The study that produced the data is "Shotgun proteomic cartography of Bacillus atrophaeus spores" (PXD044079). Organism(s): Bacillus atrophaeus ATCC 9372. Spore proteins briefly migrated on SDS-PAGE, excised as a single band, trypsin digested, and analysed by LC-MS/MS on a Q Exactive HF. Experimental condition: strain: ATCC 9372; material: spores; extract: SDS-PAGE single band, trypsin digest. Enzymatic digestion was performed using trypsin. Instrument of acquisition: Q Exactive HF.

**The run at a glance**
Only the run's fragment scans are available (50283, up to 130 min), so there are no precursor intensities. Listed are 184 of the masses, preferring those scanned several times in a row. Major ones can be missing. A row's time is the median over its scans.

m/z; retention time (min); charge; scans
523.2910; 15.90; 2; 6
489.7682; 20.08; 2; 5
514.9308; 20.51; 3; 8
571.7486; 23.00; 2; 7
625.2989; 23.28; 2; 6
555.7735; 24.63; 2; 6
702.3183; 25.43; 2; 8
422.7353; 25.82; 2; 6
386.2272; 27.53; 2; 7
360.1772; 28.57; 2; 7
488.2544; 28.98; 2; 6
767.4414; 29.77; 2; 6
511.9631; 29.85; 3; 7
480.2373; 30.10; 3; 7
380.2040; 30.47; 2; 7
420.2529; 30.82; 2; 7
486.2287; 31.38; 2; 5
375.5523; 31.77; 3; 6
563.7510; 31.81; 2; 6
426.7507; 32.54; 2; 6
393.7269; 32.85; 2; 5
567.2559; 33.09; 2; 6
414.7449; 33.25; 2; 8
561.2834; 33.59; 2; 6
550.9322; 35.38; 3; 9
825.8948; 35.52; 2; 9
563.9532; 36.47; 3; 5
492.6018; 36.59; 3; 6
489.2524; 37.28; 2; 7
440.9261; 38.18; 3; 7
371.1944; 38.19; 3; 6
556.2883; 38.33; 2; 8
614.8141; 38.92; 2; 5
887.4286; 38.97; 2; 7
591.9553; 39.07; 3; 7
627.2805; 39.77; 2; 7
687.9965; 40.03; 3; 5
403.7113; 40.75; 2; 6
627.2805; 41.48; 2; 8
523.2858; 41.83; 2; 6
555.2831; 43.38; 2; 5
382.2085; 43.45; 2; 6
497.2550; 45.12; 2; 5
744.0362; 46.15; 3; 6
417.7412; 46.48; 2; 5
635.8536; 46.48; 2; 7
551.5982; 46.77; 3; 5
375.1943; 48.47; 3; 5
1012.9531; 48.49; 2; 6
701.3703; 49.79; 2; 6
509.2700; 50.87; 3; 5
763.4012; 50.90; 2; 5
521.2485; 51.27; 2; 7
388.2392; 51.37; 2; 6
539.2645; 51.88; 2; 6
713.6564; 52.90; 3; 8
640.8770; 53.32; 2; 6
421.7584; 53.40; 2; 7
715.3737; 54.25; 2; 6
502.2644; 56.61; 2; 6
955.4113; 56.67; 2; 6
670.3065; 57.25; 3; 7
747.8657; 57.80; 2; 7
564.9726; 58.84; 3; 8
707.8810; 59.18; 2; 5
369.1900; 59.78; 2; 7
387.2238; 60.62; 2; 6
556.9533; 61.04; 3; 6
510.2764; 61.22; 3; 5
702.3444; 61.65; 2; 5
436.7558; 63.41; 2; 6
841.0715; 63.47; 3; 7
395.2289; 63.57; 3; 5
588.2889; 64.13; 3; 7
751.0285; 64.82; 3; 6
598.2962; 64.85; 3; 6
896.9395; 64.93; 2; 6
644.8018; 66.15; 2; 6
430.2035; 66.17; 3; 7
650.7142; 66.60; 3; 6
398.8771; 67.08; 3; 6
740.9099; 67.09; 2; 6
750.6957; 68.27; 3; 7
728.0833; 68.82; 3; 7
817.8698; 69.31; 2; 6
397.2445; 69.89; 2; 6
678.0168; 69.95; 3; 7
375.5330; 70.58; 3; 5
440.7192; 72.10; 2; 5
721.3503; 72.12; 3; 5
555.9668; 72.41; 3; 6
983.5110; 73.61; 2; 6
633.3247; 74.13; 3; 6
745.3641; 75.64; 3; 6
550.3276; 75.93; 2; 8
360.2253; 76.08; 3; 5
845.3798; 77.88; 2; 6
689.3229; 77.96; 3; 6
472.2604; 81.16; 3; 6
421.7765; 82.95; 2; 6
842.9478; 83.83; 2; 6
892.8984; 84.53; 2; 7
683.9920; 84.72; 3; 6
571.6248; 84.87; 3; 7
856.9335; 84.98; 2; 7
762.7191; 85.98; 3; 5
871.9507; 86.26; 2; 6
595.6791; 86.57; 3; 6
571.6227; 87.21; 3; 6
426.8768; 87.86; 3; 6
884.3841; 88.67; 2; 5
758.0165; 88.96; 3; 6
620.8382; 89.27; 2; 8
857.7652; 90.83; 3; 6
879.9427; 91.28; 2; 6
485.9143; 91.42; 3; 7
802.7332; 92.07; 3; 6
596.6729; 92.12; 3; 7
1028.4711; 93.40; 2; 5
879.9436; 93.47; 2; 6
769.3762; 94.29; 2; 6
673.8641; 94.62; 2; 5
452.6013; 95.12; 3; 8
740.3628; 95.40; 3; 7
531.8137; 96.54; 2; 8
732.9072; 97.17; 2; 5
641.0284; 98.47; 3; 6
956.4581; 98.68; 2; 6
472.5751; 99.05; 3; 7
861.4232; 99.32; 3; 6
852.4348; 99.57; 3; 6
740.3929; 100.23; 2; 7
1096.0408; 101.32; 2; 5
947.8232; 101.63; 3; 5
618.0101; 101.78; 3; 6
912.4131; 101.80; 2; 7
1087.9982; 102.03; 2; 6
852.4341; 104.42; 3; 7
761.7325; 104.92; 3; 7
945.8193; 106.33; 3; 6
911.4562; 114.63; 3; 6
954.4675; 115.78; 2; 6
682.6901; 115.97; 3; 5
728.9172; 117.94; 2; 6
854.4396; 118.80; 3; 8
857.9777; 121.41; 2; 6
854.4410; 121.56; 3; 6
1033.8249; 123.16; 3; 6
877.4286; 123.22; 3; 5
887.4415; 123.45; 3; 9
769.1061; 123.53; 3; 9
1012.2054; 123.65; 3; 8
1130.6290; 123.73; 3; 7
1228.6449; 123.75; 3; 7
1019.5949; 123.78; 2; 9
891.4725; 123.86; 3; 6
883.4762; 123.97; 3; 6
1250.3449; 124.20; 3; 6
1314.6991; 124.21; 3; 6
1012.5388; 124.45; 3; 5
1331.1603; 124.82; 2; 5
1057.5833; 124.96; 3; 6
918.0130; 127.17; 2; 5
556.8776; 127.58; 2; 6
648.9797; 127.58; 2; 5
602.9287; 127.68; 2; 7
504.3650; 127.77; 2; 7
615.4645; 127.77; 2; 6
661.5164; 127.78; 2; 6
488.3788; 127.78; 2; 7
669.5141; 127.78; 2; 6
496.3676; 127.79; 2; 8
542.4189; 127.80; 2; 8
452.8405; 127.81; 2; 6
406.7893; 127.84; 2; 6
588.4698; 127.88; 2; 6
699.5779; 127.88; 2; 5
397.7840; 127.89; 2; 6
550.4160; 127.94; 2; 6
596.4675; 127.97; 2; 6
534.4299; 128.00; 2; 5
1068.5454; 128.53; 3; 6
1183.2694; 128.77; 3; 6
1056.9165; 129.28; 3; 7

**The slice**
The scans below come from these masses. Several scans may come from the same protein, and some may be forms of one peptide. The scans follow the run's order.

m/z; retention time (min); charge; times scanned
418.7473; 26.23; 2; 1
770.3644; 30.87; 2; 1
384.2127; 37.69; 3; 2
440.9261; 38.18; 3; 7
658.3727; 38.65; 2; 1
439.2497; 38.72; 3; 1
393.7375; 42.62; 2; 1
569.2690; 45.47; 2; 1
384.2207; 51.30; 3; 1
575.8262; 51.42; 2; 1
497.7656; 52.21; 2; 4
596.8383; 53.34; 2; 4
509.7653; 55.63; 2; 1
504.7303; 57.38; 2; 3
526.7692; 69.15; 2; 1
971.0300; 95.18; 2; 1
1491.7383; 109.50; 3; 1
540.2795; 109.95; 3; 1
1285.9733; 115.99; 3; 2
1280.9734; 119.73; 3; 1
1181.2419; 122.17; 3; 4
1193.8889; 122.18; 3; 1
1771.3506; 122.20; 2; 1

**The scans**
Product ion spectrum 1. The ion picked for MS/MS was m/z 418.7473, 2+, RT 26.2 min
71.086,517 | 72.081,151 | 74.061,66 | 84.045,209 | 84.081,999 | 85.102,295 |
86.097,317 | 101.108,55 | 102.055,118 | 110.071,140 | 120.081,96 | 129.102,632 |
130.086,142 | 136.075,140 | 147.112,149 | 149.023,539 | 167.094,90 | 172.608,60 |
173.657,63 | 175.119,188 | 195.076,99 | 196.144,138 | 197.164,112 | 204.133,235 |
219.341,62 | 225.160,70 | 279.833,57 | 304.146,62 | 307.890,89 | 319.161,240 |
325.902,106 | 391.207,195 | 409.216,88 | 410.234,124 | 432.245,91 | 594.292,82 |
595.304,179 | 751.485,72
What each peak is: {"84.081": "K-NH3 immonium", "86.097": "L/I immonium", "101.108": "a1", "129.102": "y1-H2O", "130.086": "y1-NH3", "136.075": "Y immonium", "147.112": "y1", "204.133": "y2", "225.160": "b2-NH3", "319.161": "y3", "410.234": "precursor-NH3++", "432.245": "y4", "595.304": "y5"}
Hits: {"KLYIDGK": 0.99}
Protein: Aldehyde dehydrogenase (BATR1942_08325, A0ABM5LXD2)

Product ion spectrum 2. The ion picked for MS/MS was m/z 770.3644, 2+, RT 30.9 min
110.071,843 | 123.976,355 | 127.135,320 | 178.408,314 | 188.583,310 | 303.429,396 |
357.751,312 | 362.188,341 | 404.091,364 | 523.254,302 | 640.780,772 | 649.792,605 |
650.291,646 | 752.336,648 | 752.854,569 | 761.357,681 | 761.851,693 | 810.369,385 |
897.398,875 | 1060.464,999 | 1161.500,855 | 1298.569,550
What each peak is: {"110.071": "H immonium", "523.254": "y4", "640.780": "y11-H2O++", "649.792": "y11++", "650.291": "y11++ isotope", "761.357": "precursor-H2O++", "761.851": "precursor-NH3++", "810.369": "y7", "897.398": "y8", "1060.464": "y9", "1161.500": "y10", "1298.569": "y11"}
Hits: {"QIHTYSTGEGQYR": 0.99}
Protein: RNA-binding protein KhpB (khpB, A0ABM5M374)

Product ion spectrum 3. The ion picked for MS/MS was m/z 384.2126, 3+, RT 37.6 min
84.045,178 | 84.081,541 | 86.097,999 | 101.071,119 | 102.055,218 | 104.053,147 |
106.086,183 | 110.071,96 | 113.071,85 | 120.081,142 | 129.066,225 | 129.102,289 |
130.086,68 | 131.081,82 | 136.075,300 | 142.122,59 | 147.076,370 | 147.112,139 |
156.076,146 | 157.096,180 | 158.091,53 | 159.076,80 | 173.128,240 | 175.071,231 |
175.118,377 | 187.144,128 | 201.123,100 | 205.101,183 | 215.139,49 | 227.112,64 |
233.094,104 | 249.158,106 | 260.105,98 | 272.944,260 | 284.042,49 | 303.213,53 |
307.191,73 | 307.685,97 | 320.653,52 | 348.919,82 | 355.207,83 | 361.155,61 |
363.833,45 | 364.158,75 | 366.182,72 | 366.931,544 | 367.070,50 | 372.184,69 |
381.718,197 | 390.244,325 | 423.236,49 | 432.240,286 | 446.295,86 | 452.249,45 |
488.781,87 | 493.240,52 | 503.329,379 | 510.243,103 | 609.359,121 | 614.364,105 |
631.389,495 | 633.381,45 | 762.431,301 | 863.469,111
What each peak is: {"84.045": "Q-NH3 immonium", "84.081": "K-NH3 immonium", "86.097": "L/I immonium", "101.071": "Q immonium", "104.053": "M immonium", "147.076": "a2", "158.091": "y1-NH3", "173.128": "int(SL-CO)", "175.071": "b2", "175.118": "y1", "187.144": "int(LT-CO)", "201.123": "int(SL)", "205.101": "int(TM-CO)", "215.139": "int(LT)", "233.094": "int(TM)", "260.105": "int(MQ)", "303.213": "y2", "307.191": "y5-H2O++", "307.685": "y5-NH3++", "361.155": "int(TMQ)", "381.718": "y6++", "390.244": "y3", "423.236": "y7-H2O++", "432.240": "y7++", "488.781": "y8++", "503.329": "y4", "614.364": "y5-NH3", "631.389": "y5", "762.431": "y6", "863.469": "y7"}
Hits: {"SSLTMQISKR": 0.99}
Protein: Aldehyde dehydrogenase (BATR1942_08325, A0ABM5LXD2)

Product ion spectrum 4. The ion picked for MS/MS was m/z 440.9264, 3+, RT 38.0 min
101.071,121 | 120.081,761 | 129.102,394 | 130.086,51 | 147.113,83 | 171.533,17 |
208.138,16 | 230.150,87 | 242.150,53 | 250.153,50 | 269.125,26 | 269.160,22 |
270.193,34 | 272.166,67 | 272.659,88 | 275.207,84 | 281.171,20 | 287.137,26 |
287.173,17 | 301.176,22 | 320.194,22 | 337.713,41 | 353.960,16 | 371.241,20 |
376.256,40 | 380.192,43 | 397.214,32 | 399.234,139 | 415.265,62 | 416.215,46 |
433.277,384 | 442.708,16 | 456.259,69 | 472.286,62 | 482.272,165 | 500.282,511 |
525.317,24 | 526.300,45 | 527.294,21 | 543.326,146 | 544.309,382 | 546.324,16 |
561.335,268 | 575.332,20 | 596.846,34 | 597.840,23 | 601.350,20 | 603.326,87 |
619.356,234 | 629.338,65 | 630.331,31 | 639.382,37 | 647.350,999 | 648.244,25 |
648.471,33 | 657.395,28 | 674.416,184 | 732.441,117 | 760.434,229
What each peak is: {"101.071": "Q immonium", "120.081": "F immonium", "129.102": "y1-H2O", "130.086": "y1-NH3", "147.113": "y1", "208.138": "y4-H2O++", "230.150": "int(TK)", "242.150": "int(LQ)", "269.125": "int(QGT-H2O)", "269.160": "int(GTK-H2O)", "270.193": "b2", "272.166": "y5-H2O++", "272.659": "y5-NH3++", "275.207": "y2", "281.171": "y5++", "287.137": "int(QGT)", "287.173": "int(GTK)", "337.713": "y6++", "371.241": "a3", "376.256": "y3", "399.234": "b3", "415.265": "y4-H2O", "433.277": "y4", "472.286": "a4", "482.272": "b4-H2O", "500.282": "b4", "543.326": "y5-H2O", "544.309": "y5-NH3", "561.335": "y5", "619.356": "a5", "629.338": "b5-H2O", "647.350": "b5", "657.395": "y6-NH3", "674.416": "y6", "732.441": "a6", "760.434": "b6"}
Hits: {"RLETFLQGTKK": 0.99}
Protein: Aldehyde dehydrogenase (BATR1942_08325, A0ABM5LXD2)

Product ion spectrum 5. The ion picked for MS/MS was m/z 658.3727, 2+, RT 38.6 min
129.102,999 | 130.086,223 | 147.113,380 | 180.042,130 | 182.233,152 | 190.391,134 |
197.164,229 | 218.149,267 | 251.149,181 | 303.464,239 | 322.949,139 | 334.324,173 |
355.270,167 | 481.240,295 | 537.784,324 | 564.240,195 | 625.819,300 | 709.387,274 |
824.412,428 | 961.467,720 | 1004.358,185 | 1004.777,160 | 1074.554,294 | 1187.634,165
What each peak is: {"129.102": "y1-H2O", "130.086": "y1-NH3", "147.113": "y1", "218.149": "y2", "251.149": "int(IH)", "355.270": "b3", "481.240": "y9++", "537.784": "y10++", "709.387": "y7", "824.412": "y8", "961.467": "y9", "1074.554": "y10", "1187.634": "y11"}
Hits: {"KIIHDALSGYAK": 0.99}
Protein: RNA-binding protein KhpB (khpB, A0ABM5M374)

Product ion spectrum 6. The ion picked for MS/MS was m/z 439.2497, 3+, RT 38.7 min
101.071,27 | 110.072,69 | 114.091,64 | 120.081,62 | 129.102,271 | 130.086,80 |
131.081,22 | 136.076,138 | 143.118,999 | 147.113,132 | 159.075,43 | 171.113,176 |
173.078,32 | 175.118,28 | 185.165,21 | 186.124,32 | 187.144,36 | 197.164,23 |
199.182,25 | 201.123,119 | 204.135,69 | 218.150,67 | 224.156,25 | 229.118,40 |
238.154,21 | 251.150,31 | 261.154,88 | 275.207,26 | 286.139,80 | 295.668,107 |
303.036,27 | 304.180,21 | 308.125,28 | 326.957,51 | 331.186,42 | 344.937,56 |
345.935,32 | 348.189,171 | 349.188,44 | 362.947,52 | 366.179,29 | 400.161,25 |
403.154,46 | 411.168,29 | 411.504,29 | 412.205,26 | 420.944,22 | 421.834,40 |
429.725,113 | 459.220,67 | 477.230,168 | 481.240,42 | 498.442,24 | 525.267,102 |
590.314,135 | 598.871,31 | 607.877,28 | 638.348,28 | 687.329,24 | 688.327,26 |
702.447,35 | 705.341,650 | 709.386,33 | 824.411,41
The same neutral mass as scan 5, in a different charge state and at about the same time. Shared peaks include scan 5's y1, y2, y7, y8 and y9++.
What each peak is: {"110.072": "H immonium", "129.102": "y1-H2O", "130.086": "y1-NH3", "136.076": "Y immonium", "147.113": "y1", "201.123": "y2-NH3", "218.150": "y2", "238.154": "b4-NH3++", "295.668": "b5-NH3++", "304.180": "b5++", "331.186": "b6-NH3++", "481.240": "y9++", "525.267": "y5", "638.348": "y6", "709.386": "y7", "824.411": "y8"}
Hits: {"KIIHDALSGYAK": 0.99}
Protein: RNA-binding protein KhpB (khpB, A0ABM5M374)
Looks chimeric with: GIDIESGGK/2 at m/z 438.23, with b2 171.113, y2 204.135, y3 261.154, b3 286.139, y4 348.189, y5 477.230, y6 590.314, y7 705.341

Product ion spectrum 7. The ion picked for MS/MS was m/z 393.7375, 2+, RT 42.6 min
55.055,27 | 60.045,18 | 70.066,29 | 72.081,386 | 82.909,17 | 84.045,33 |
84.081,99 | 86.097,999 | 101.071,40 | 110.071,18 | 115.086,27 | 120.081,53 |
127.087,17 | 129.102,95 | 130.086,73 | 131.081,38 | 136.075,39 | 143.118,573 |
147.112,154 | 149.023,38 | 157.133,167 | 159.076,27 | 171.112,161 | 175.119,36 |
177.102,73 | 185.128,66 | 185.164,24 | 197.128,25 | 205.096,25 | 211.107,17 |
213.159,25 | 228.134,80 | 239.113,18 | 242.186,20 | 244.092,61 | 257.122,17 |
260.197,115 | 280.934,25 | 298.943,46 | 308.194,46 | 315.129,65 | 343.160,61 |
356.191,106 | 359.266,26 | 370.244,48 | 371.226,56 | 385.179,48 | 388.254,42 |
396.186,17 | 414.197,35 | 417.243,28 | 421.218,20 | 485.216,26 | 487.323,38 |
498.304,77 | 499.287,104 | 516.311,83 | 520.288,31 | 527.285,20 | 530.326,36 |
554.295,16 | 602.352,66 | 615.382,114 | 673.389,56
What each peak is: {"72.081": "V immonium", "84.045": "Q-NH3 immonium", "84.081": "K-NH3 immonium", "86.097": "L/I immonium", "101.071": "Q immonium", "129.102": "y1-H2O", "130.086": "y1-NH3", "147.112": "y1", "157.133": "a2", "185.128": "b2", "185.164": "int(VL-CO)", "213.159": "int(VL)", "228.134": "int(QV)", "242.186": "y2-H2O", "244.092": "int(DQ)", "260.197": "y2", "315.129": "int(ADQ)", "343.160": "int(DQV)", "359.266": "y3", "414.197": "int(ADQV)", "487.323": "y4", "499.287": "a5", "527.285": "b5", "602.352": "y5", "673.389": "y6"}
Hits: {"LADQVLK": 0.90}
Protein: RNA-binding protein KhpB (khpB, A0ABM5M374)

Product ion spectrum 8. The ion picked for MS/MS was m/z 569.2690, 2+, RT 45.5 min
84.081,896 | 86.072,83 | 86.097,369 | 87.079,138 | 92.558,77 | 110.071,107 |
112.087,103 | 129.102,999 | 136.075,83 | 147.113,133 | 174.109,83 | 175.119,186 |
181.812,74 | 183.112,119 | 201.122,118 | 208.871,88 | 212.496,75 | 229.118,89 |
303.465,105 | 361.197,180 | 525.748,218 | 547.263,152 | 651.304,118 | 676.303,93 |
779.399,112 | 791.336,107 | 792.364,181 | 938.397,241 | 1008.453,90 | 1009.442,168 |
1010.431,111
What each peak is: {"84.081": "K-NH3 immonium", "112.087": "R-NH3 immonium", "175.119": "y1", "183.112": "b2-NH3", "361.197": "y2", "547.263": "y4", "676.303": "y5", "791.336": "y6", "938.397": "y7", "1009.442": "y8"}
Hits: {"KAFDQ[Deamidated]GEWR": 0.99}
Protein: Aldehyde dehydrogenase (BATR1942_08325, A0ABM5LXD2)

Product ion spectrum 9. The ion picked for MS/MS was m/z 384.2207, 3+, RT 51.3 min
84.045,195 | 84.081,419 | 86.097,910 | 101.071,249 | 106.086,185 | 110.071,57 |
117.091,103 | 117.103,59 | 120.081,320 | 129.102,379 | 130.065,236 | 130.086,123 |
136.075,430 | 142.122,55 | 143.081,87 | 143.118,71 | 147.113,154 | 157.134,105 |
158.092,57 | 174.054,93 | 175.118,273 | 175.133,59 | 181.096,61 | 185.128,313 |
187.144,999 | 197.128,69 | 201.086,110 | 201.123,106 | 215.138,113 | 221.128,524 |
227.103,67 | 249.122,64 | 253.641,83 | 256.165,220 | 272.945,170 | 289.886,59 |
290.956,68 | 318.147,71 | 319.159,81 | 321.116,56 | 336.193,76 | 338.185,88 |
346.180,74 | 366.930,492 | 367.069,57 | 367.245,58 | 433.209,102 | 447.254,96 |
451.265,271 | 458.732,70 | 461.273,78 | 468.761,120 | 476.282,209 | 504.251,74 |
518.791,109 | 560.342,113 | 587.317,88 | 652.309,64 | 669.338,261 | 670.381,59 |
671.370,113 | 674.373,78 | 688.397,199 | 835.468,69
What each peak is: {"84.045": "Q-NH3 immonium", "84.081": "K-NH3 immonium", "86.097": "L/I immonium", "101.071": "Q immonium", "120.081": "F immonium", "129.102": "y1-H2O", "130.086": "y1-NH3", "147.113": "y1", "187.144": "a2", "197.128": "b2-H2O", "215.138": "b2", "319.159": "y3", "336.193": "y6-NH3++", "447.254": "y4", "468.761": "y8++", "560.342": "y5", "670.381": "y6-H2O", "671.370": "y6-NH3", "688.397": "y6", "835.468": "y7"}
Hits: {"TITFQIKGDK": 0.99}
Protein: RNA-binding protein KhpB (khpB, A0ABM5M374)

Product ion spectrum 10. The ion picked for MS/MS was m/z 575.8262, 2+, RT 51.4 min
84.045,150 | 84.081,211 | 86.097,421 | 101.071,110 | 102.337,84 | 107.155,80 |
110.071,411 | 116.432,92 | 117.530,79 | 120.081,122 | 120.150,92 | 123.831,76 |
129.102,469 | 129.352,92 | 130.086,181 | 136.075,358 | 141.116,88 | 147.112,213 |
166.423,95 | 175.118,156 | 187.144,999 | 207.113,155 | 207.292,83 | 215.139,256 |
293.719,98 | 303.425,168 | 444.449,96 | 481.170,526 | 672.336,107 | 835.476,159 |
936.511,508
Same neutral mass as scan 9, at another charge and at about the same time. The peaks in common include that scan's b2, y1 and y7.
What each peak is: {"84.045": "Q-NH3 immonium", "84.081": "K-NH3 immonium", "86.097": "L/I immonium", "101.071": "Q immonium", "120.081": "F immonium", "129.102": "y1-H2O", "130.086": "y1-NH3", "147.112": "y1", "187.144": "a2", "215.139": "b2", "835.476": "y7", "936.511": "y8"}
Hits: {"TITFQIKGDK": 0.90}
Protein: RNA-binding protein KhpB (khpB, A0ABM5M374)

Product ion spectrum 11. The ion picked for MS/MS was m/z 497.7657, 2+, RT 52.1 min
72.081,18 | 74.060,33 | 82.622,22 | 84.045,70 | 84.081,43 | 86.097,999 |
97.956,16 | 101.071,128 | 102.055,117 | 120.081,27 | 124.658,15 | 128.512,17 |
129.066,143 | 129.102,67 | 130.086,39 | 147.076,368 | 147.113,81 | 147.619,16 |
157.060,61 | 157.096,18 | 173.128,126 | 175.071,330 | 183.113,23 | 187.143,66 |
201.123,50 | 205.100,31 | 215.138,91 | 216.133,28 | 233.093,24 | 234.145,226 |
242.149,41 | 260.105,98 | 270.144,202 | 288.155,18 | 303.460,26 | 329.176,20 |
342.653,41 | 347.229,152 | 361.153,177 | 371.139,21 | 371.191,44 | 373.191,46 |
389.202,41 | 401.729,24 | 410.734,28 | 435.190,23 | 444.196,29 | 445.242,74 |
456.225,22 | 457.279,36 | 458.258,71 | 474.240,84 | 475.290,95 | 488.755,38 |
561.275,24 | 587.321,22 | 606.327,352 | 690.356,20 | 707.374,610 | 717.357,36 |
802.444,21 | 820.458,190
Compared with scan 3, this peptide measures about 156.10 Da lighter. Recurring here: scan 3's b2. Shifted by that mass: scan 3's y2 to 147.113 (y1 here), y3 to 234.145 (y2 here), y4 to 347.229 (y3 here), y5 to 475.290 (y4 here), y6 to 606.327 (y5 here).
What each peak is: {"74.060": "T immonium", "84.045": "Q-NH3 immonium", "84.081": "K-NH3 immonium", "86.097": "L/I immonium", "101.071": "Q immonium", "129.102": "y1-H2O", "130.086": "y1-NH3", "147.076": "a2", "147.113": "y1", "157.060": "b2-H2O", "173.128": "int(SL-CO)", "175.071": "b2", "183.113": "int(SL-H2O)", "187.143": "int(LT-CO)", "201.123": "int(SL)", "205.100": "int(TM-CO)", "215.138": "int(LT)", "216.133": "y2-H2O", "233.093": "int(TM)", "234.145": "y2", "242.149": "int(QI)", "260.105": "int(MQ)", "270.144": "b3-H2O", "288.155": "b3", "347.229": "y3", "361.153": "int(TMQ)", "371.191": "b4-H2O", "373.191": "int(MQI)", "389.202": "b4", "401.729": "y7-H2O++", "410.734": "y7++", "445.242": "y8-H2O++", "457.279": "y4-H2O", "458.258": "y4-NH3", "474.240": "int(LTMQ)", "475.290": "y4", "488.755": "precursor-H2O++", "606.327": "y5", "707.374": "y6", "802.444": "y7-H2O", "820.458": "y7"}
Hits: {"SSLTMQISK": 0.99}
Protein: Aldehyde dehydrogenase (BATR1942_08325, A0ABM5LXD2)

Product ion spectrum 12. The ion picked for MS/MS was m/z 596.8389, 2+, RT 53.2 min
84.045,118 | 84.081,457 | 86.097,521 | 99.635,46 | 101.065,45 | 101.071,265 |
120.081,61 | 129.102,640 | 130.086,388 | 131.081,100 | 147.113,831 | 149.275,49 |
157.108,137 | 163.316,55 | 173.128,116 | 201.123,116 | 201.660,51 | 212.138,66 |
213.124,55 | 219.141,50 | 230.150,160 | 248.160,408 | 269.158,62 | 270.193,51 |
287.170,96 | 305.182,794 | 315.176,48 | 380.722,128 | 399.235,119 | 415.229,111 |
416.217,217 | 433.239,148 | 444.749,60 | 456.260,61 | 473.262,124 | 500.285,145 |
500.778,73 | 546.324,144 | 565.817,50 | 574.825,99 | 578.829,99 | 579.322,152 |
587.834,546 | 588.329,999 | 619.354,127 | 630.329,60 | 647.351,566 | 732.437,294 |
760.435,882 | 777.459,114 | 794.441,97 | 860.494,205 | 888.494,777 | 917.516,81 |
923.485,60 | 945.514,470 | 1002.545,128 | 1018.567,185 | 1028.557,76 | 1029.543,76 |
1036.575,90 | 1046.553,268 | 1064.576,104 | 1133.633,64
Against scan 4, the neutral mass is about 128.09 Da lighter. The peaks in common include scan 4's b2, b3, b4, b5, b6 and y1. Moved by the same mass: scan 4's y3 to 248.160 (y2 here), y4 to 305.182 (y3 here), y5 to 433.239 (y4 here), y6 to 546.324 (y5 here).
What each peak is: {"84.045": "E-H2O immonium", "84.081": "K-NH3 immonium", "86.097": "L/I immonium", "101.071": "Q immonium", "120.081": "F immonium", "129.102": "y1-H2O", "130.086": "y1-NH3", "147.113": "y1", "230.150": "y2-H2O", "248.160": "y2", "270.193": "b2", "287.170": "y3-H2O", "305.182": "y3", "315.176": "b5-H2O++", "380.722": "b6++", "399.235": "b3", "415.229": "y4-H2O", "416.217": "y4-NH3", "433.239": "y4", "444.749": "b7++", "473.262": "b8++", "500.285": "b4", "546.324": "y5", "587.834": "precursor-H2O++", "588.329": "precursor-NH3++", "619.354": "a5", "630.329": "b5-NH3", "647.351": "b5", "732.437": "a6", "760.435": "b6", "794.441": "y7", "860.494": "a7", "888.494": "b7", "917.516": "a8", "923.485": "y8", "945.514": "b8", "1028.557": "b9-H2O", "1029.543": "b9-NH3", "1036.575": "y9"}
Hits: {"RLETFLQGTK": 0.99}
Protein: Aldehyde dehydrogenase (BATR1942_08325, A0ABM5LXD2)

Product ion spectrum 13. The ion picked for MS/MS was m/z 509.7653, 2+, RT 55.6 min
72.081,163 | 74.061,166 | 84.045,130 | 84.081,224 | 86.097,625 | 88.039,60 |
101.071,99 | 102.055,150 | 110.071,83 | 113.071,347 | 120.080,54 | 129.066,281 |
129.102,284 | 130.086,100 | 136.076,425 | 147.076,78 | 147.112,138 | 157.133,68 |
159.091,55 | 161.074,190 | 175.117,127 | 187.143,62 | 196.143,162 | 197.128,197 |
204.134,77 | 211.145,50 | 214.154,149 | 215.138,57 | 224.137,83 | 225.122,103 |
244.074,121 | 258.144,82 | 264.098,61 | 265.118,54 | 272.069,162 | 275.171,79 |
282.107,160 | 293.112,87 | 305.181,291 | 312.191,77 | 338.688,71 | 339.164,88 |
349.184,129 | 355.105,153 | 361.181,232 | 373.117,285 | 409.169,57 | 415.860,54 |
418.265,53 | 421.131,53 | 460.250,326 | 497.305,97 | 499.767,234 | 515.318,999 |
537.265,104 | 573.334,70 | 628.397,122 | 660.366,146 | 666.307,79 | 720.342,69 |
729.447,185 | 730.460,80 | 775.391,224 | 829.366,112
What each peak is: {"74.061": "T immonium", "84.045": "E-H2O immonium", "84.081": "K-NH3 immonium", "86.097": "L/I immonium", "102.055": "a1", "129.102": "y1-H2O", "130.086": "y1-NH3", "147.112": "y1", "204.134": "y2", "272.069": "b2-H2O", "305.181": "y3", "312.191": "int(TLP)", "373.117": "b3-H2O", "418.265": "y4", "497.305": "y5-H2O", "515.318": "y5", "628.397": "y6", "729.447": "y7"}
Hits: {"EC[Carbamidomethyl]TLPLTGK": 0.99}
Protein: ScoB (BATR1942_17510, A0ABM5M2U1)
Looks chimeric with: QLDSIVGER/2 at m/z 508.77, with y1 175.117, y3 361.181, y4 460.250, y5 573.334, y6 660.366, y7 775.391

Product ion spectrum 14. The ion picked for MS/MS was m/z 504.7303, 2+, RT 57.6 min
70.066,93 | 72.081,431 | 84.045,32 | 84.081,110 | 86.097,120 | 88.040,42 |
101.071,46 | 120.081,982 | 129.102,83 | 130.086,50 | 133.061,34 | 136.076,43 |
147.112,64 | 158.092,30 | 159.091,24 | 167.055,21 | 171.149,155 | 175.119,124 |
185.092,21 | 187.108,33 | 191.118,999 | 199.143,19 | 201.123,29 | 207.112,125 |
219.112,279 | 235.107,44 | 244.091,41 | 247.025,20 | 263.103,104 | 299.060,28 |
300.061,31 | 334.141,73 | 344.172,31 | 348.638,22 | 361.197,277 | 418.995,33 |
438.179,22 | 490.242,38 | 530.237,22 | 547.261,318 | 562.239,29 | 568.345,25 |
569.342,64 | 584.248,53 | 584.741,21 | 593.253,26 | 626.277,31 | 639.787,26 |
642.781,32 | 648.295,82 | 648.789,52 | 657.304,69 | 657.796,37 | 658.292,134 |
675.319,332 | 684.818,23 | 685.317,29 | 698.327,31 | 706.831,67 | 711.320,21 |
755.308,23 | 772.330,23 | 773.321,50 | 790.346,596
Against scan 8, the neutral mass is about 129.08 Da lighter. Shared peaks include scan 8's y1, y2 and y4.
What each peak is: {"84.045": "E-H2O immonium", "88.040": "D immonium", "101.071": "Q immonium", "120.081": "F immonium", "158.092": "y1-NH3", "159.091": "W immonium", "175.119": "y1", "191.118": "a2", "219.112": "b2", "235.107": "int(FD-CO)", "244.091": "int(DQ)", "263.103": "int(FD)", "334.141": "b3", "344.172": "y2-NH3", "361.197": "y2", "490.242": "y3", "530.237": "y4-NH3", "547.261": "y4", "657.304": "y5-H2O", "658.292": "y5-NH3", "675.319": "y5", "772.330": "y6-H2O", "773.321": "y6-NH3", "790.346": "y6"}
Hits: {"AFDQGEWR": 0.99}
Protein: Aldehyde dehydrogenase (BATR1942_08325, A0ABM5LXD2)

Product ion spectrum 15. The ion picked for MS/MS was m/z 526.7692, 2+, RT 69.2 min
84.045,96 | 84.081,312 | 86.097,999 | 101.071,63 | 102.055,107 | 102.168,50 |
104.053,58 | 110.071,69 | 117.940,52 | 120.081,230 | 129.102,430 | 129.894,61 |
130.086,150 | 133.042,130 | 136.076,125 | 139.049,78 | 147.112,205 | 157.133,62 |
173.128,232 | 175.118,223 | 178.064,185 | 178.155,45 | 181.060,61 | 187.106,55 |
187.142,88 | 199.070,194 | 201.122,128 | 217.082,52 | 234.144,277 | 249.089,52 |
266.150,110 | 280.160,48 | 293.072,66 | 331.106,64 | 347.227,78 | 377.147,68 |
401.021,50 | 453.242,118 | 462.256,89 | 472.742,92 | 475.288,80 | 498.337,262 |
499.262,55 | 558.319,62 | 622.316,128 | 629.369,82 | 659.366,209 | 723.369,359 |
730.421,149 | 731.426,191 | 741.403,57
Against scan 11, this peptide measures about 58.01 Da heavier. The peaks in common include that scan's y1, y2, y3 and y4.
What each peak is: {"84.045": "Q-NH3 immonium", "84.081": "K-NH3 immonium", "86.097": "L/I immonium", "101.071": "Q immonium", "102.055": "a1", "104.053": "M immonium", "129.102": "y1-H2O", "130.086": "y1-NH3", "147.112": "y1", "199.070": "b2-H2O", "217.082": "b2", "234.144": "y2", "347.227": "y3", "377.147": "int(TM[Oxidation]Q)", "453.242": "y8-H2O++", "475.288": "y4", "558.319": "y5-CH4SO", "622.316": "y5", "659.366": "y6-CH4SO", "723.369": "y6"}
Hits: {"[Acetyl]-SSLTM[Oxidation]QISK": 0.99}
Protein: Aldehyde dehydrogenase (BATR1942_08325, A0ABM5LXD2)

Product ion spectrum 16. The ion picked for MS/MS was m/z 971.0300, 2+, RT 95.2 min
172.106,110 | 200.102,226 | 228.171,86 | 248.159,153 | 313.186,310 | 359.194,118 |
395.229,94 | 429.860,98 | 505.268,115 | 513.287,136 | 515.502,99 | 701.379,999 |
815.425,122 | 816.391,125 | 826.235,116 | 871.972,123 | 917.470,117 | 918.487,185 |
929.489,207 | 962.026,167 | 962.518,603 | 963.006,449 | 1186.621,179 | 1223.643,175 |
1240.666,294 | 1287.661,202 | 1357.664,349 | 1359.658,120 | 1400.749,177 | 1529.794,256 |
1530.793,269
What each peak is: {"172.106": "a2", "200.102": "b2", "248.159": "y2", "313.186": "b3", "359.194": "y3-H2O", "395.229": "b4-NH3", "505.268": "y4", "701.379": "y6", "816.391": "y7", "929.489": "y8", "962.026": "precursor-H2O++", "962.518": "precursor-NH3++", "1186.621": "y10", "1223.643": "b11-NH3", "1240.666": "b11", "1287.661": "y11", "1400.749": "y12", "1529.794": "y13", "1530.793": "y13 isotope"}
Hits: {"QALVELTEKLDPVQETK": 0.99}
Protein: RNA-binding protein KhpB (khpB, A0ABM5M374)

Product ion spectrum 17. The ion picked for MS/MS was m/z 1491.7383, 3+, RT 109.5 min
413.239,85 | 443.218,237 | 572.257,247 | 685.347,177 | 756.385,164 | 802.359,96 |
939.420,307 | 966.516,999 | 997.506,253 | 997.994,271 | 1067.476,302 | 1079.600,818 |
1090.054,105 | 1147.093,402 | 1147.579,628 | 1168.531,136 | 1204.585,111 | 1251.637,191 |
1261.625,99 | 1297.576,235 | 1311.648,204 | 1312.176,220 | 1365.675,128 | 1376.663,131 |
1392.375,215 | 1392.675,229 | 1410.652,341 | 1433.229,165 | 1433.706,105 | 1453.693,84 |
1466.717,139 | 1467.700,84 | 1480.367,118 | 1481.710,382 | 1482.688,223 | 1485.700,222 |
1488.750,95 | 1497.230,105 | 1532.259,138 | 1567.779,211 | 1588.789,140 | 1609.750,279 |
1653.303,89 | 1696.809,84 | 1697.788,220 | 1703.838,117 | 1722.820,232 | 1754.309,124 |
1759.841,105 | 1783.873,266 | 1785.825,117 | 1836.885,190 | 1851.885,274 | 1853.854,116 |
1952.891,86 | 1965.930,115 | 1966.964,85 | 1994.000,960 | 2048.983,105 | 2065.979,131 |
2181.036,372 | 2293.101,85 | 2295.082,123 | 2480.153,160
What each peak is: {"413.239": "b4", "443.218": "y3", "572.257": "y4", "685.347": "y5", "756.385": "y6", "802.359": "b7", "939.420": "b8", "966.516": "y8", "997.506": "y18++", "1067.476": "b9", "1079.600": "y9", "1090.054": "y20++", "1147.093": "y21++", "1168.531": "b10", "1204.585": "y22++", "1251.637": "y11", "1297.576": "b11", "1311.648": "y24++", "1365.675": "y12", "1410.652": "b12", "1453.693": "b26++", "1466.717": "y13", "1481.710": "b13", "1485.700": "precursor-H2O+++", "1532.259": "y28++", "1567.779": "y14", "1588.789": "y29++", "1609.750": "b14", "1653.303": "y30++", "1696.809": "y15", "1697.788": "b31++", "1703.838": "y31++", "1722.820": "b15", "1754.309": "b32++", "1783.873": "y16", "1851.885": "b16", "1952.891": "b17", "1994.000": "y18", "2048.983": "b18-NH3", "2065.979": "b18", "2181.036": "b19", "2293.101": "y21", "2295.082": "b20", "2480.153": "b22"}
Hits: {"LADLMEEHQTELAQLETLDNGKPISETTNGDIPLAIEHMR": 0.99}
Protein: Aldehyde dehydrogenase (BATR1942_08325, A0ABM5LXD2)

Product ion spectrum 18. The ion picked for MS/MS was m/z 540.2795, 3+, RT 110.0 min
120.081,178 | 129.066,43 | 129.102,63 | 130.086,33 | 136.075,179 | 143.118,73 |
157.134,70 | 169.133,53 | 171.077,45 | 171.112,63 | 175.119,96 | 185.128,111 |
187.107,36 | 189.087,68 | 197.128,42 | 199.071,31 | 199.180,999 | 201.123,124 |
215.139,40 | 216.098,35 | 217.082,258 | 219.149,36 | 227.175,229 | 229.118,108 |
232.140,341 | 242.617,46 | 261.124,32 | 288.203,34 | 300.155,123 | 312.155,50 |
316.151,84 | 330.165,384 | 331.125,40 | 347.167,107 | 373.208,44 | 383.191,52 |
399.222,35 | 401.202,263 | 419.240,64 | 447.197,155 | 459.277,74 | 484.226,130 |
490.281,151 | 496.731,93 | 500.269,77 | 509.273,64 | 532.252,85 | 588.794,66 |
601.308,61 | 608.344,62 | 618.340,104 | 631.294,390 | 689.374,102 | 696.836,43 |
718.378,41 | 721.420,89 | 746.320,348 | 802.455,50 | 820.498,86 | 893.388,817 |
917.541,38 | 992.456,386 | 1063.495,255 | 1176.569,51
What each peak is: {"120.081": "F immonium", "143.118": "int(AV-CO)", "157.134": "int(LA-CO)", "171.112": "int(AV)", "175.119": "y1", "185.128": "int(LA)", "189.087": "int(TD-CO)", "197.128": "int(IT-H2O)", "199.071": "int(TD-H2O)", "199.180": "a2", "201.123": "int(DL-CO)", "215.139": "int(IT)", "217.082": "int(TD)", "227.175": "b2", "229.118": "int(DL)", "232.140": "y2", "242.617": "y4++", "300.155": "int(DLA)", "312.155": "int(ITD-H2O)", "316.151": "y5++", "330.165": "int(ITD)", "347.167": "y3", "399.222": "int(DLAV)", "401.202": "int(TDLA)", "447.197": "y7++", "484.226": "y4", "496.731": "y8++", "532.252": "y9++", "588.794": "y10++", "631.294": "y5", "696.836": "y12++", "746.320": "y6", "893.388": "y7", "992.456": "y8", "1063.495": "y9", "1176.569": "y10"}
Hits: {"LITDLAVFDFHDGR": 0.99}
Protein: ScoB (BATR1942_17510, A0ABM5M2U1)

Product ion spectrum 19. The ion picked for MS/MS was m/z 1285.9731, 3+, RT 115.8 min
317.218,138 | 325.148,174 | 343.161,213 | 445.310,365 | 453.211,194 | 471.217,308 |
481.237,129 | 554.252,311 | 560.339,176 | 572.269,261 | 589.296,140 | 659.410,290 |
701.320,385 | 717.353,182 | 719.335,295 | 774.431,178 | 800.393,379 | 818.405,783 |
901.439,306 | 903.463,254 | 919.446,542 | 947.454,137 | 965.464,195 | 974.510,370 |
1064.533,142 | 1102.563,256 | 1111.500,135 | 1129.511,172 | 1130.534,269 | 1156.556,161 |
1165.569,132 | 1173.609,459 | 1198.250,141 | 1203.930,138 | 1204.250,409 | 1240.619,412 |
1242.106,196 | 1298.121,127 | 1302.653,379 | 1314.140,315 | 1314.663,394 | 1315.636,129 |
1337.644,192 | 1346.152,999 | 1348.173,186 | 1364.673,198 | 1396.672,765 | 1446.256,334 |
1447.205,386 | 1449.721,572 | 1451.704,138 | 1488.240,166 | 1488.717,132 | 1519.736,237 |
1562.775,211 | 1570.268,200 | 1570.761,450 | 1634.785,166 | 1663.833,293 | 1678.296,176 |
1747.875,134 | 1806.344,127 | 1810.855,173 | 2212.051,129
What each peak is: {"317.218": "y3", "343.161": "int(PSAS)", "445.310": "y4", "471.217": "int(PSASGA)", "481.237": "int(PNPAT)", "560.339": "y5", "589.296": "b6", "659.410": "y6", "717.353": "b8", "774.431": "y7", "800.393": "b9-H2O", "818.405": "b9", "903.463": "y8", "947.454": "b10-H2O", "965.464": "b10", "974.510": "y9", "1064.533": "b11", "1102.563": "y10", "1156.556": "y21++", "1165.569": "b12", "1173.609": "y11", "1240.619": "y23++", "1302.653": "y12", "1337.644": "y25-NH3++", "1346.152": "y25++", "1364.673": "y26-CH4SO++", "1396.672": "y26++", "1449.721": "y13", "1519.736": "y28++", "1562.775": "y14", "1570.268": "y29++", "1570.761": "y29++ isotope", "1663.833": "y15", "1747.875": "y34-H2O++", "1810.855": "y16"}
Hits: {"FVPSASGATFVTPNPATGETLM[Oxidation]TLFEAQAEDVDKAVK": 0.99}
Protein: Aldehyde dehydrogenase (BATR1942_08325, A0ABM5LXD2)

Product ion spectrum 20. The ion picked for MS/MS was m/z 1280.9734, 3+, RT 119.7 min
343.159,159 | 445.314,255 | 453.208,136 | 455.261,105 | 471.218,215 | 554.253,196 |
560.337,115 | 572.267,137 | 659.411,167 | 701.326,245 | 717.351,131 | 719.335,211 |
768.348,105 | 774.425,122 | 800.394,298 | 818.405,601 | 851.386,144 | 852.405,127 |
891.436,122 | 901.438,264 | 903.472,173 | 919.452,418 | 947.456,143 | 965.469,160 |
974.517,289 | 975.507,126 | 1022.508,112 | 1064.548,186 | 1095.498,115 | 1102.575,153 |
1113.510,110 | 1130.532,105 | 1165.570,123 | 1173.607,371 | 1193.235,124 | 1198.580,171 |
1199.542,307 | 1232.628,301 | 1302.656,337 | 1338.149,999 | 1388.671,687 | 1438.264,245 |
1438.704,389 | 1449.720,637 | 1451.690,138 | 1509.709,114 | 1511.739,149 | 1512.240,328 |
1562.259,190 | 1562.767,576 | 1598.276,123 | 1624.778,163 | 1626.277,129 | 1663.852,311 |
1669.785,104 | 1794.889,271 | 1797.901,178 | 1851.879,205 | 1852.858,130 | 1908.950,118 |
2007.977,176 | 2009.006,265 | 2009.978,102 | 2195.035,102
What each peak is: {"343.159": "int(PSAS)", "445.314": "y4", "471.218": "int(PSASGA)", "560.337": "y5", "659.411": "y6", "717.351": "b8", "774.425": "y7", "800.394": "b9-H2O", "818.405": "b9", "903.472": "y8", "947.456": "b10-H2O", "965.469": "b10", "974.517": "y9", "1064.548": "b11", "1102.575": "y10", "1165.570": "b12", "1173.607": "y11", "1232.628": "y23++", "1302.656": "y12", "1338.149": "y25++", "1388.671": "y26++", "1449.720": "y13", "1511.739": "y28++", "1512.240": "y28++ isotope", "1562.259": "y29++", "1562.767": "y29++ isotope", "1663.852": "y15", "1794.889": "y16", "1797.901": "b35++", "2009.006": "y18"}
Hits: {"FVPSASGATFVTPNPATGETLMTLFEAQAEDVDKAVK isolated at M+1": 0.85, "something unlisted": 0.15}
Protein: Aldehyde dehydrogenase (BATR1942_08325, A0ABM5LXD2)

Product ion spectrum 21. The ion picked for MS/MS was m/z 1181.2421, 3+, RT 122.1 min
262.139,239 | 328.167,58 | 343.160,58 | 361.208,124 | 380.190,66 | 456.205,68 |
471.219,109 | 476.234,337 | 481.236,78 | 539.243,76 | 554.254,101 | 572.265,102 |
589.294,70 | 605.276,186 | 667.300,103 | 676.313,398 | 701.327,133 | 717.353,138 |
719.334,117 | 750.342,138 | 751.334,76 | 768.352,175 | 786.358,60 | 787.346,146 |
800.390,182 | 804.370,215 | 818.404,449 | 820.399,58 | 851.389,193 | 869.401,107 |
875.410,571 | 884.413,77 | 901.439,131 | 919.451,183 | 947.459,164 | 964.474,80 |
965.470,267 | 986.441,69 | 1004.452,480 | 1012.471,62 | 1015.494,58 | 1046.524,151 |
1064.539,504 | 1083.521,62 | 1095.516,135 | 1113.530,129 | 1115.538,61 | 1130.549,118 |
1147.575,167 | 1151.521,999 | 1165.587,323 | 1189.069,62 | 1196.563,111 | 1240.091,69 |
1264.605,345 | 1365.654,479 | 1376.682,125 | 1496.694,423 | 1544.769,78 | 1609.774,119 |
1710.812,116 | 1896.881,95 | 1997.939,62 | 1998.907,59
Relative to scan 19, this peptide measures about 314.19 Da lighter. Recurring here: scan 19's b6, b8, b9, b10, b11 and b12. Shifted by that mass, divided by the ion's charge: that scan's y16 to 1496.694 (y13 here), y23++ to 1083.521 (y20++ here), y25++ to 1189.069 (y22++ here).
What each peak is: {"262.139": "y2", "343.160": "int(PSAS)", "361.208": "y3", "380.190": "int(PNPA)", "456.205": "int(PATGE)", "471.219": "int(PSASGA)", "476.234": "y4", "481.236": "int(PNPAT)", "589.294": "b6", "605.276": "y5", "676.313": "y6", "717.353": "b8", "786.358": "y7-H2O", "787.346": "y7-NH3", "800.390": "b9-H2O", "804.370": "y7", "818.404": "b9", "875.410": "y8", "947.459": "b10-H2O", "965.470": "b10", "986.441": "y9-H2O", "1004.452": "y9", "1046.524": "b11-H2O", "1064.539": "b11", "1083.521": "y20++", "1147.575": "b12-H2O", "1151.521": "y10", "1165.587": "b12", "1189.069": "y22++", "1264.605": "y11", "1365.654": "y12", "1376.682": "b14", "1496.694": "y13", "1544.769": "b16", "1609.774": "y14", "1710.812": "y15", "1896.881": "y17", "1997.939": "y18"}
Hits: {"FVPSASGATFVTPNPATGETLMTLFEAQAEDVDK": 0.99}
Protein: Aldehyde dehydrogenase (BATR1942_08325, A0ABM5LXD2)

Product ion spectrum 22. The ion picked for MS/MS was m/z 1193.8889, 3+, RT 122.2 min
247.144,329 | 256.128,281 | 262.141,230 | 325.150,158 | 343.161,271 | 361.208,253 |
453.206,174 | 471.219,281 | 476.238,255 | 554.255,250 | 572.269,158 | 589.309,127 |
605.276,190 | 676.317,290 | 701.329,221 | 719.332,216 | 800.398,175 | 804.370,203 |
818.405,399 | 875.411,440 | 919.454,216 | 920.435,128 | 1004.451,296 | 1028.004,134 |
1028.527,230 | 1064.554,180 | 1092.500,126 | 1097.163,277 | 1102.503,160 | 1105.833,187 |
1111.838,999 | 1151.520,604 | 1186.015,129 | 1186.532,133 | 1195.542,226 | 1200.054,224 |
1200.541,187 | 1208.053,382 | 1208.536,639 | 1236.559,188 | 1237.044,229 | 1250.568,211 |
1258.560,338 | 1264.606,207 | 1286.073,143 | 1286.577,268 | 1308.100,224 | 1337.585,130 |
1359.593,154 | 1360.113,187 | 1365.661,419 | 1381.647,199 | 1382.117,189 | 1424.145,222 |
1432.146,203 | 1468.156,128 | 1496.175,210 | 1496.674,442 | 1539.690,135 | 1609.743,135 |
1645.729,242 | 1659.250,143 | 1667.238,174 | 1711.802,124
Relative to scan 21, this peptide measures about 37.94 Da heavier. The peaks in common include scan 21's y6, y7, y8, y9, y10, y11, y12 and y13. Moved by the same mass, divided by the ion's charge: that scan's y20++ to 1102.503, y22++ to 1208.053.
What each peak is: {"247.144": "b2", "256.128": "int(PSA)", "262.141": "y2", "343.161": "int(PSAS)", "361.208": "y3", "471.219": "int(PSASGA)", "476.238": "y4", "589.309": "b6", "605.276": "y5", "676.317": "y6", "800.398": "b9-H2O", "804.370": "y7", "818.405": "b9", "875.411": "y8", "1004.451": "y9", "1064.554": "b11", "1102.503": "y20++", "1111.838": "y32+++", "1151.520": "y10", "1208.053": "y22++", "1258.560": "y23++", "1264.606": "y11", "1308.100": "y24++", "1365.661": "y12", "1381.647": "y25++", "1432.146": "y26++", "1496.175": "y28++", "1496.674": "y13", "1539.690": "y29++", "1609.743": "y31-H2O++", "1667.238": "y32++"}
Hits: {"FVPSASGATFVTPNPATGETLMTLFEAQAEDVDK and a calcium ion in place of two protons (+37.947 Da), position not fixed by the fragments": 0.90}
Protein: Aldehyde dehydrogenase (BATR1942_08325, A0ABM5LXD2)

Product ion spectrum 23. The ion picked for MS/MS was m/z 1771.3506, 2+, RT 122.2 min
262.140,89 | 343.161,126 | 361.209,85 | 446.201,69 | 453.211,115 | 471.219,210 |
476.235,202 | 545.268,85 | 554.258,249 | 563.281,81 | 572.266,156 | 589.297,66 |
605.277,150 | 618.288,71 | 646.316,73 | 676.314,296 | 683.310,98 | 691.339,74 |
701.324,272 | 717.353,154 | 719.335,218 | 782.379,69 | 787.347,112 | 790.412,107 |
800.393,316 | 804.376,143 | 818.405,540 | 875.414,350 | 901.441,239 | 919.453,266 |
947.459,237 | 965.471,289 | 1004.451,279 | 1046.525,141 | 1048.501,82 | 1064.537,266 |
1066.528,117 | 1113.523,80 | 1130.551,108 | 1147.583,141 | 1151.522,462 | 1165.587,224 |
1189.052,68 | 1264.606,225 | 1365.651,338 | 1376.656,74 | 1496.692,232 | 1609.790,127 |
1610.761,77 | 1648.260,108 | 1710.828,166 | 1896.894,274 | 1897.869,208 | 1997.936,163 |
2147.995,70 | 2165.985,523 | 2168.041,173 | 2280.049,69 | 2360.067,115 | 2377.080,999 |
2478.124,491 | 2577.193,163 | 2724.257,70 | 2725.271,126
Same neutral mass as scan 21, at another charge and at about the same time. Shared peaks include that scan's y11, y12, y13, y14, y15, y17, y18 and y22++.
What each peak is: {"262.140": "y2", "343.161": "int(PSAS)", "361.209": "y3", "471.219": "int(PSASGA)", "476.235": "y4", "589.297": "b6", "605.277": "y5", "646.316": "b7", "676.314": "y6", "717.353": "b8", "787.347": "y7-NH3", "790.412": "a9", "800.393": "b9-H2O", "804.376": "y7", "818.405": "b9", "875.414": "y8", "947.459": "b10-H2O", "965.471": "b10", "1004.451": "y9", "1046.525": "b11-H2O", "1064.537": "b11", "1147.583": "b12-H2O", "1151.522": "y10", "1165.587": "b12", "1189.052": "y22++", "1264.606": "y11", "1365.651": "y12", "1496.692": "y13", "1609.790": "y14", "1648.260": "y32++", "1710.828": "y15", "1896.894": "y17", "1997.936": "y18", "2147.995": "y20-H2O", "2165.985": "y20", "2280.049": "y21", "2360.067": "y22-NH3", "2377.080": "y22", "2478.124": "y23", "2577.193": "y24", "2724.257": "y25", "2725.271": "y25 isotope"}
Hits: {"FVPSASGATFVTPNPATGETLMTLFEAQAEDVDK": 0.99}
Protein: Aldehyde dehydrogenase (BATR1942_08325, A0ABM5LXD2)

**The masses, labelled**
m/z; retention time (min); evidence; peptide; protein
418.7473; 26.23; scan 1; KLYIDGK; Aldehyde dehydrogenase (A0ABM5LXD2)
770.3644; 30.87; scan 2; QIHTYSTGEGQYR; khpB
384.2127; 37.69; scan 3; SSLTMQISKR; Aldehyde dehydrogenase (A0ABM5LXD2)
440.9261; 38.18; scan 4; RLETFLQGTKK; Aldehyde dehydrogenase (A0ABM5LXD2)
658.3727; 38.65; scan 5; KIIHDALSGYAK; khpB
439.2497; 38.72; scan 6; KIIHDALSGYAK; khpB
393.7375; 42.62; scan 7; LADQVLK; khpB
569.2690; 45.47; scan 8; KAFDQ[Deamidated]GEWR; Aldehyde dehydrogenase (A0ABM5LXD2)
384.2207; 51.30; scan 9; TITFQIKGDK; khpB
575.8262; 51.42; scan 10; TITFQIKGDK; khpB
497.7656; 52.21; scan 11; SSLTMQISK; Aldehyde dehydrogenase (A0ABM5LXD2)
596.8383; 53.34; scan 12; RLETFLQGTK; Aldehyde dehydrogenase (A0ABM5LXD2)
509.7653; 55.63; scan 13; EC[Carbamidomethyl]TLPLTGK; ScoB (A0ABM5M2U1)
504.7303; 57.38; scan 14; AFDQGEWR; Aldehyde dehydrogenase (A0ABM5LXD2)
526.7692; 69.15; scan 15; [Acetyl]-SSLTM[Oxidation]QISK; Aldehyde dehydrogenase (A0ABM5LXD2)
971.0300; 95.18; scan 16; QALVELTEKLDPVQETK; khpB
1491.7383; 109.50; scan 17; LADLMEEHQTELAQLETLDNGKPISETTNGDIPLAIEHMR; Aldehyde dehydrogenase (A0ABM5LXD2)
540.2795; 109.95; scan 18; LITDLAVFDFHDGR; ScoB (A0ABM5M2U1)
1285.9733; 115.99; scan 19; FVPSASGATFVTPNPATGETLM[Oxidation]TLFEAQAEDVDKAVK; Aldehyde dehydrogenase (A0ABM5LXD2)
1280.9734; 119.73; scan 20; FVPSASGATFVTPNPATGETLMTLFEAQAEDVDKAVK isolated at M+1; Aldehyde dehydrogenase (A0ABM5LXD2)
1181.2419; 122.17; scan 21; FVPSASGATFVTPNPATGETLMTLFEAQAEDVDK; Aldehyde dehydrogenase (A0ABM5LXD2)
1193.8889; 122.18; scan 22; FVPSASGATFVTPNPATGETLMTLFEAQAEDVDK plus a calcium ion in place of two protons (+37.947 Da), site not determined; Aldehyde dehydrogenase (A0ABM5LXD2)
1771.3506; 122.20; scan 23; FVPSASGATFVTPNPATGETLMTLFEAQAEDVDK; Aldehyde dehydrogenase (A0ABM5LXD2)

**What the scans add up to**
- Scans 1, 3, 4, 8, 11, 12, 14, 15, 17, 19, 20, 21, 22 and 23: 10 peptides of Aldehyde dehydrogenase (BATR1942_08325, A0ABM5LXD2). These scans cover residues 2-64, 68-76 and 90-129 of its 495 residues.
- Scans 2, 5, 6, 7, 9, 10 and 16: 5 peptides of RNA-binding protein KhpB (khpB, A0ABM5M374). These scans cover residues 49-65, 89-98, 153-159 and 175-199 of its 207 residues.
- Scans 13 and 18: 2 peptides of ScoB (BATR1942_17510, A0ABM5M2U1). These scans cover residues 157-165 and 171-184 of its 220 residues.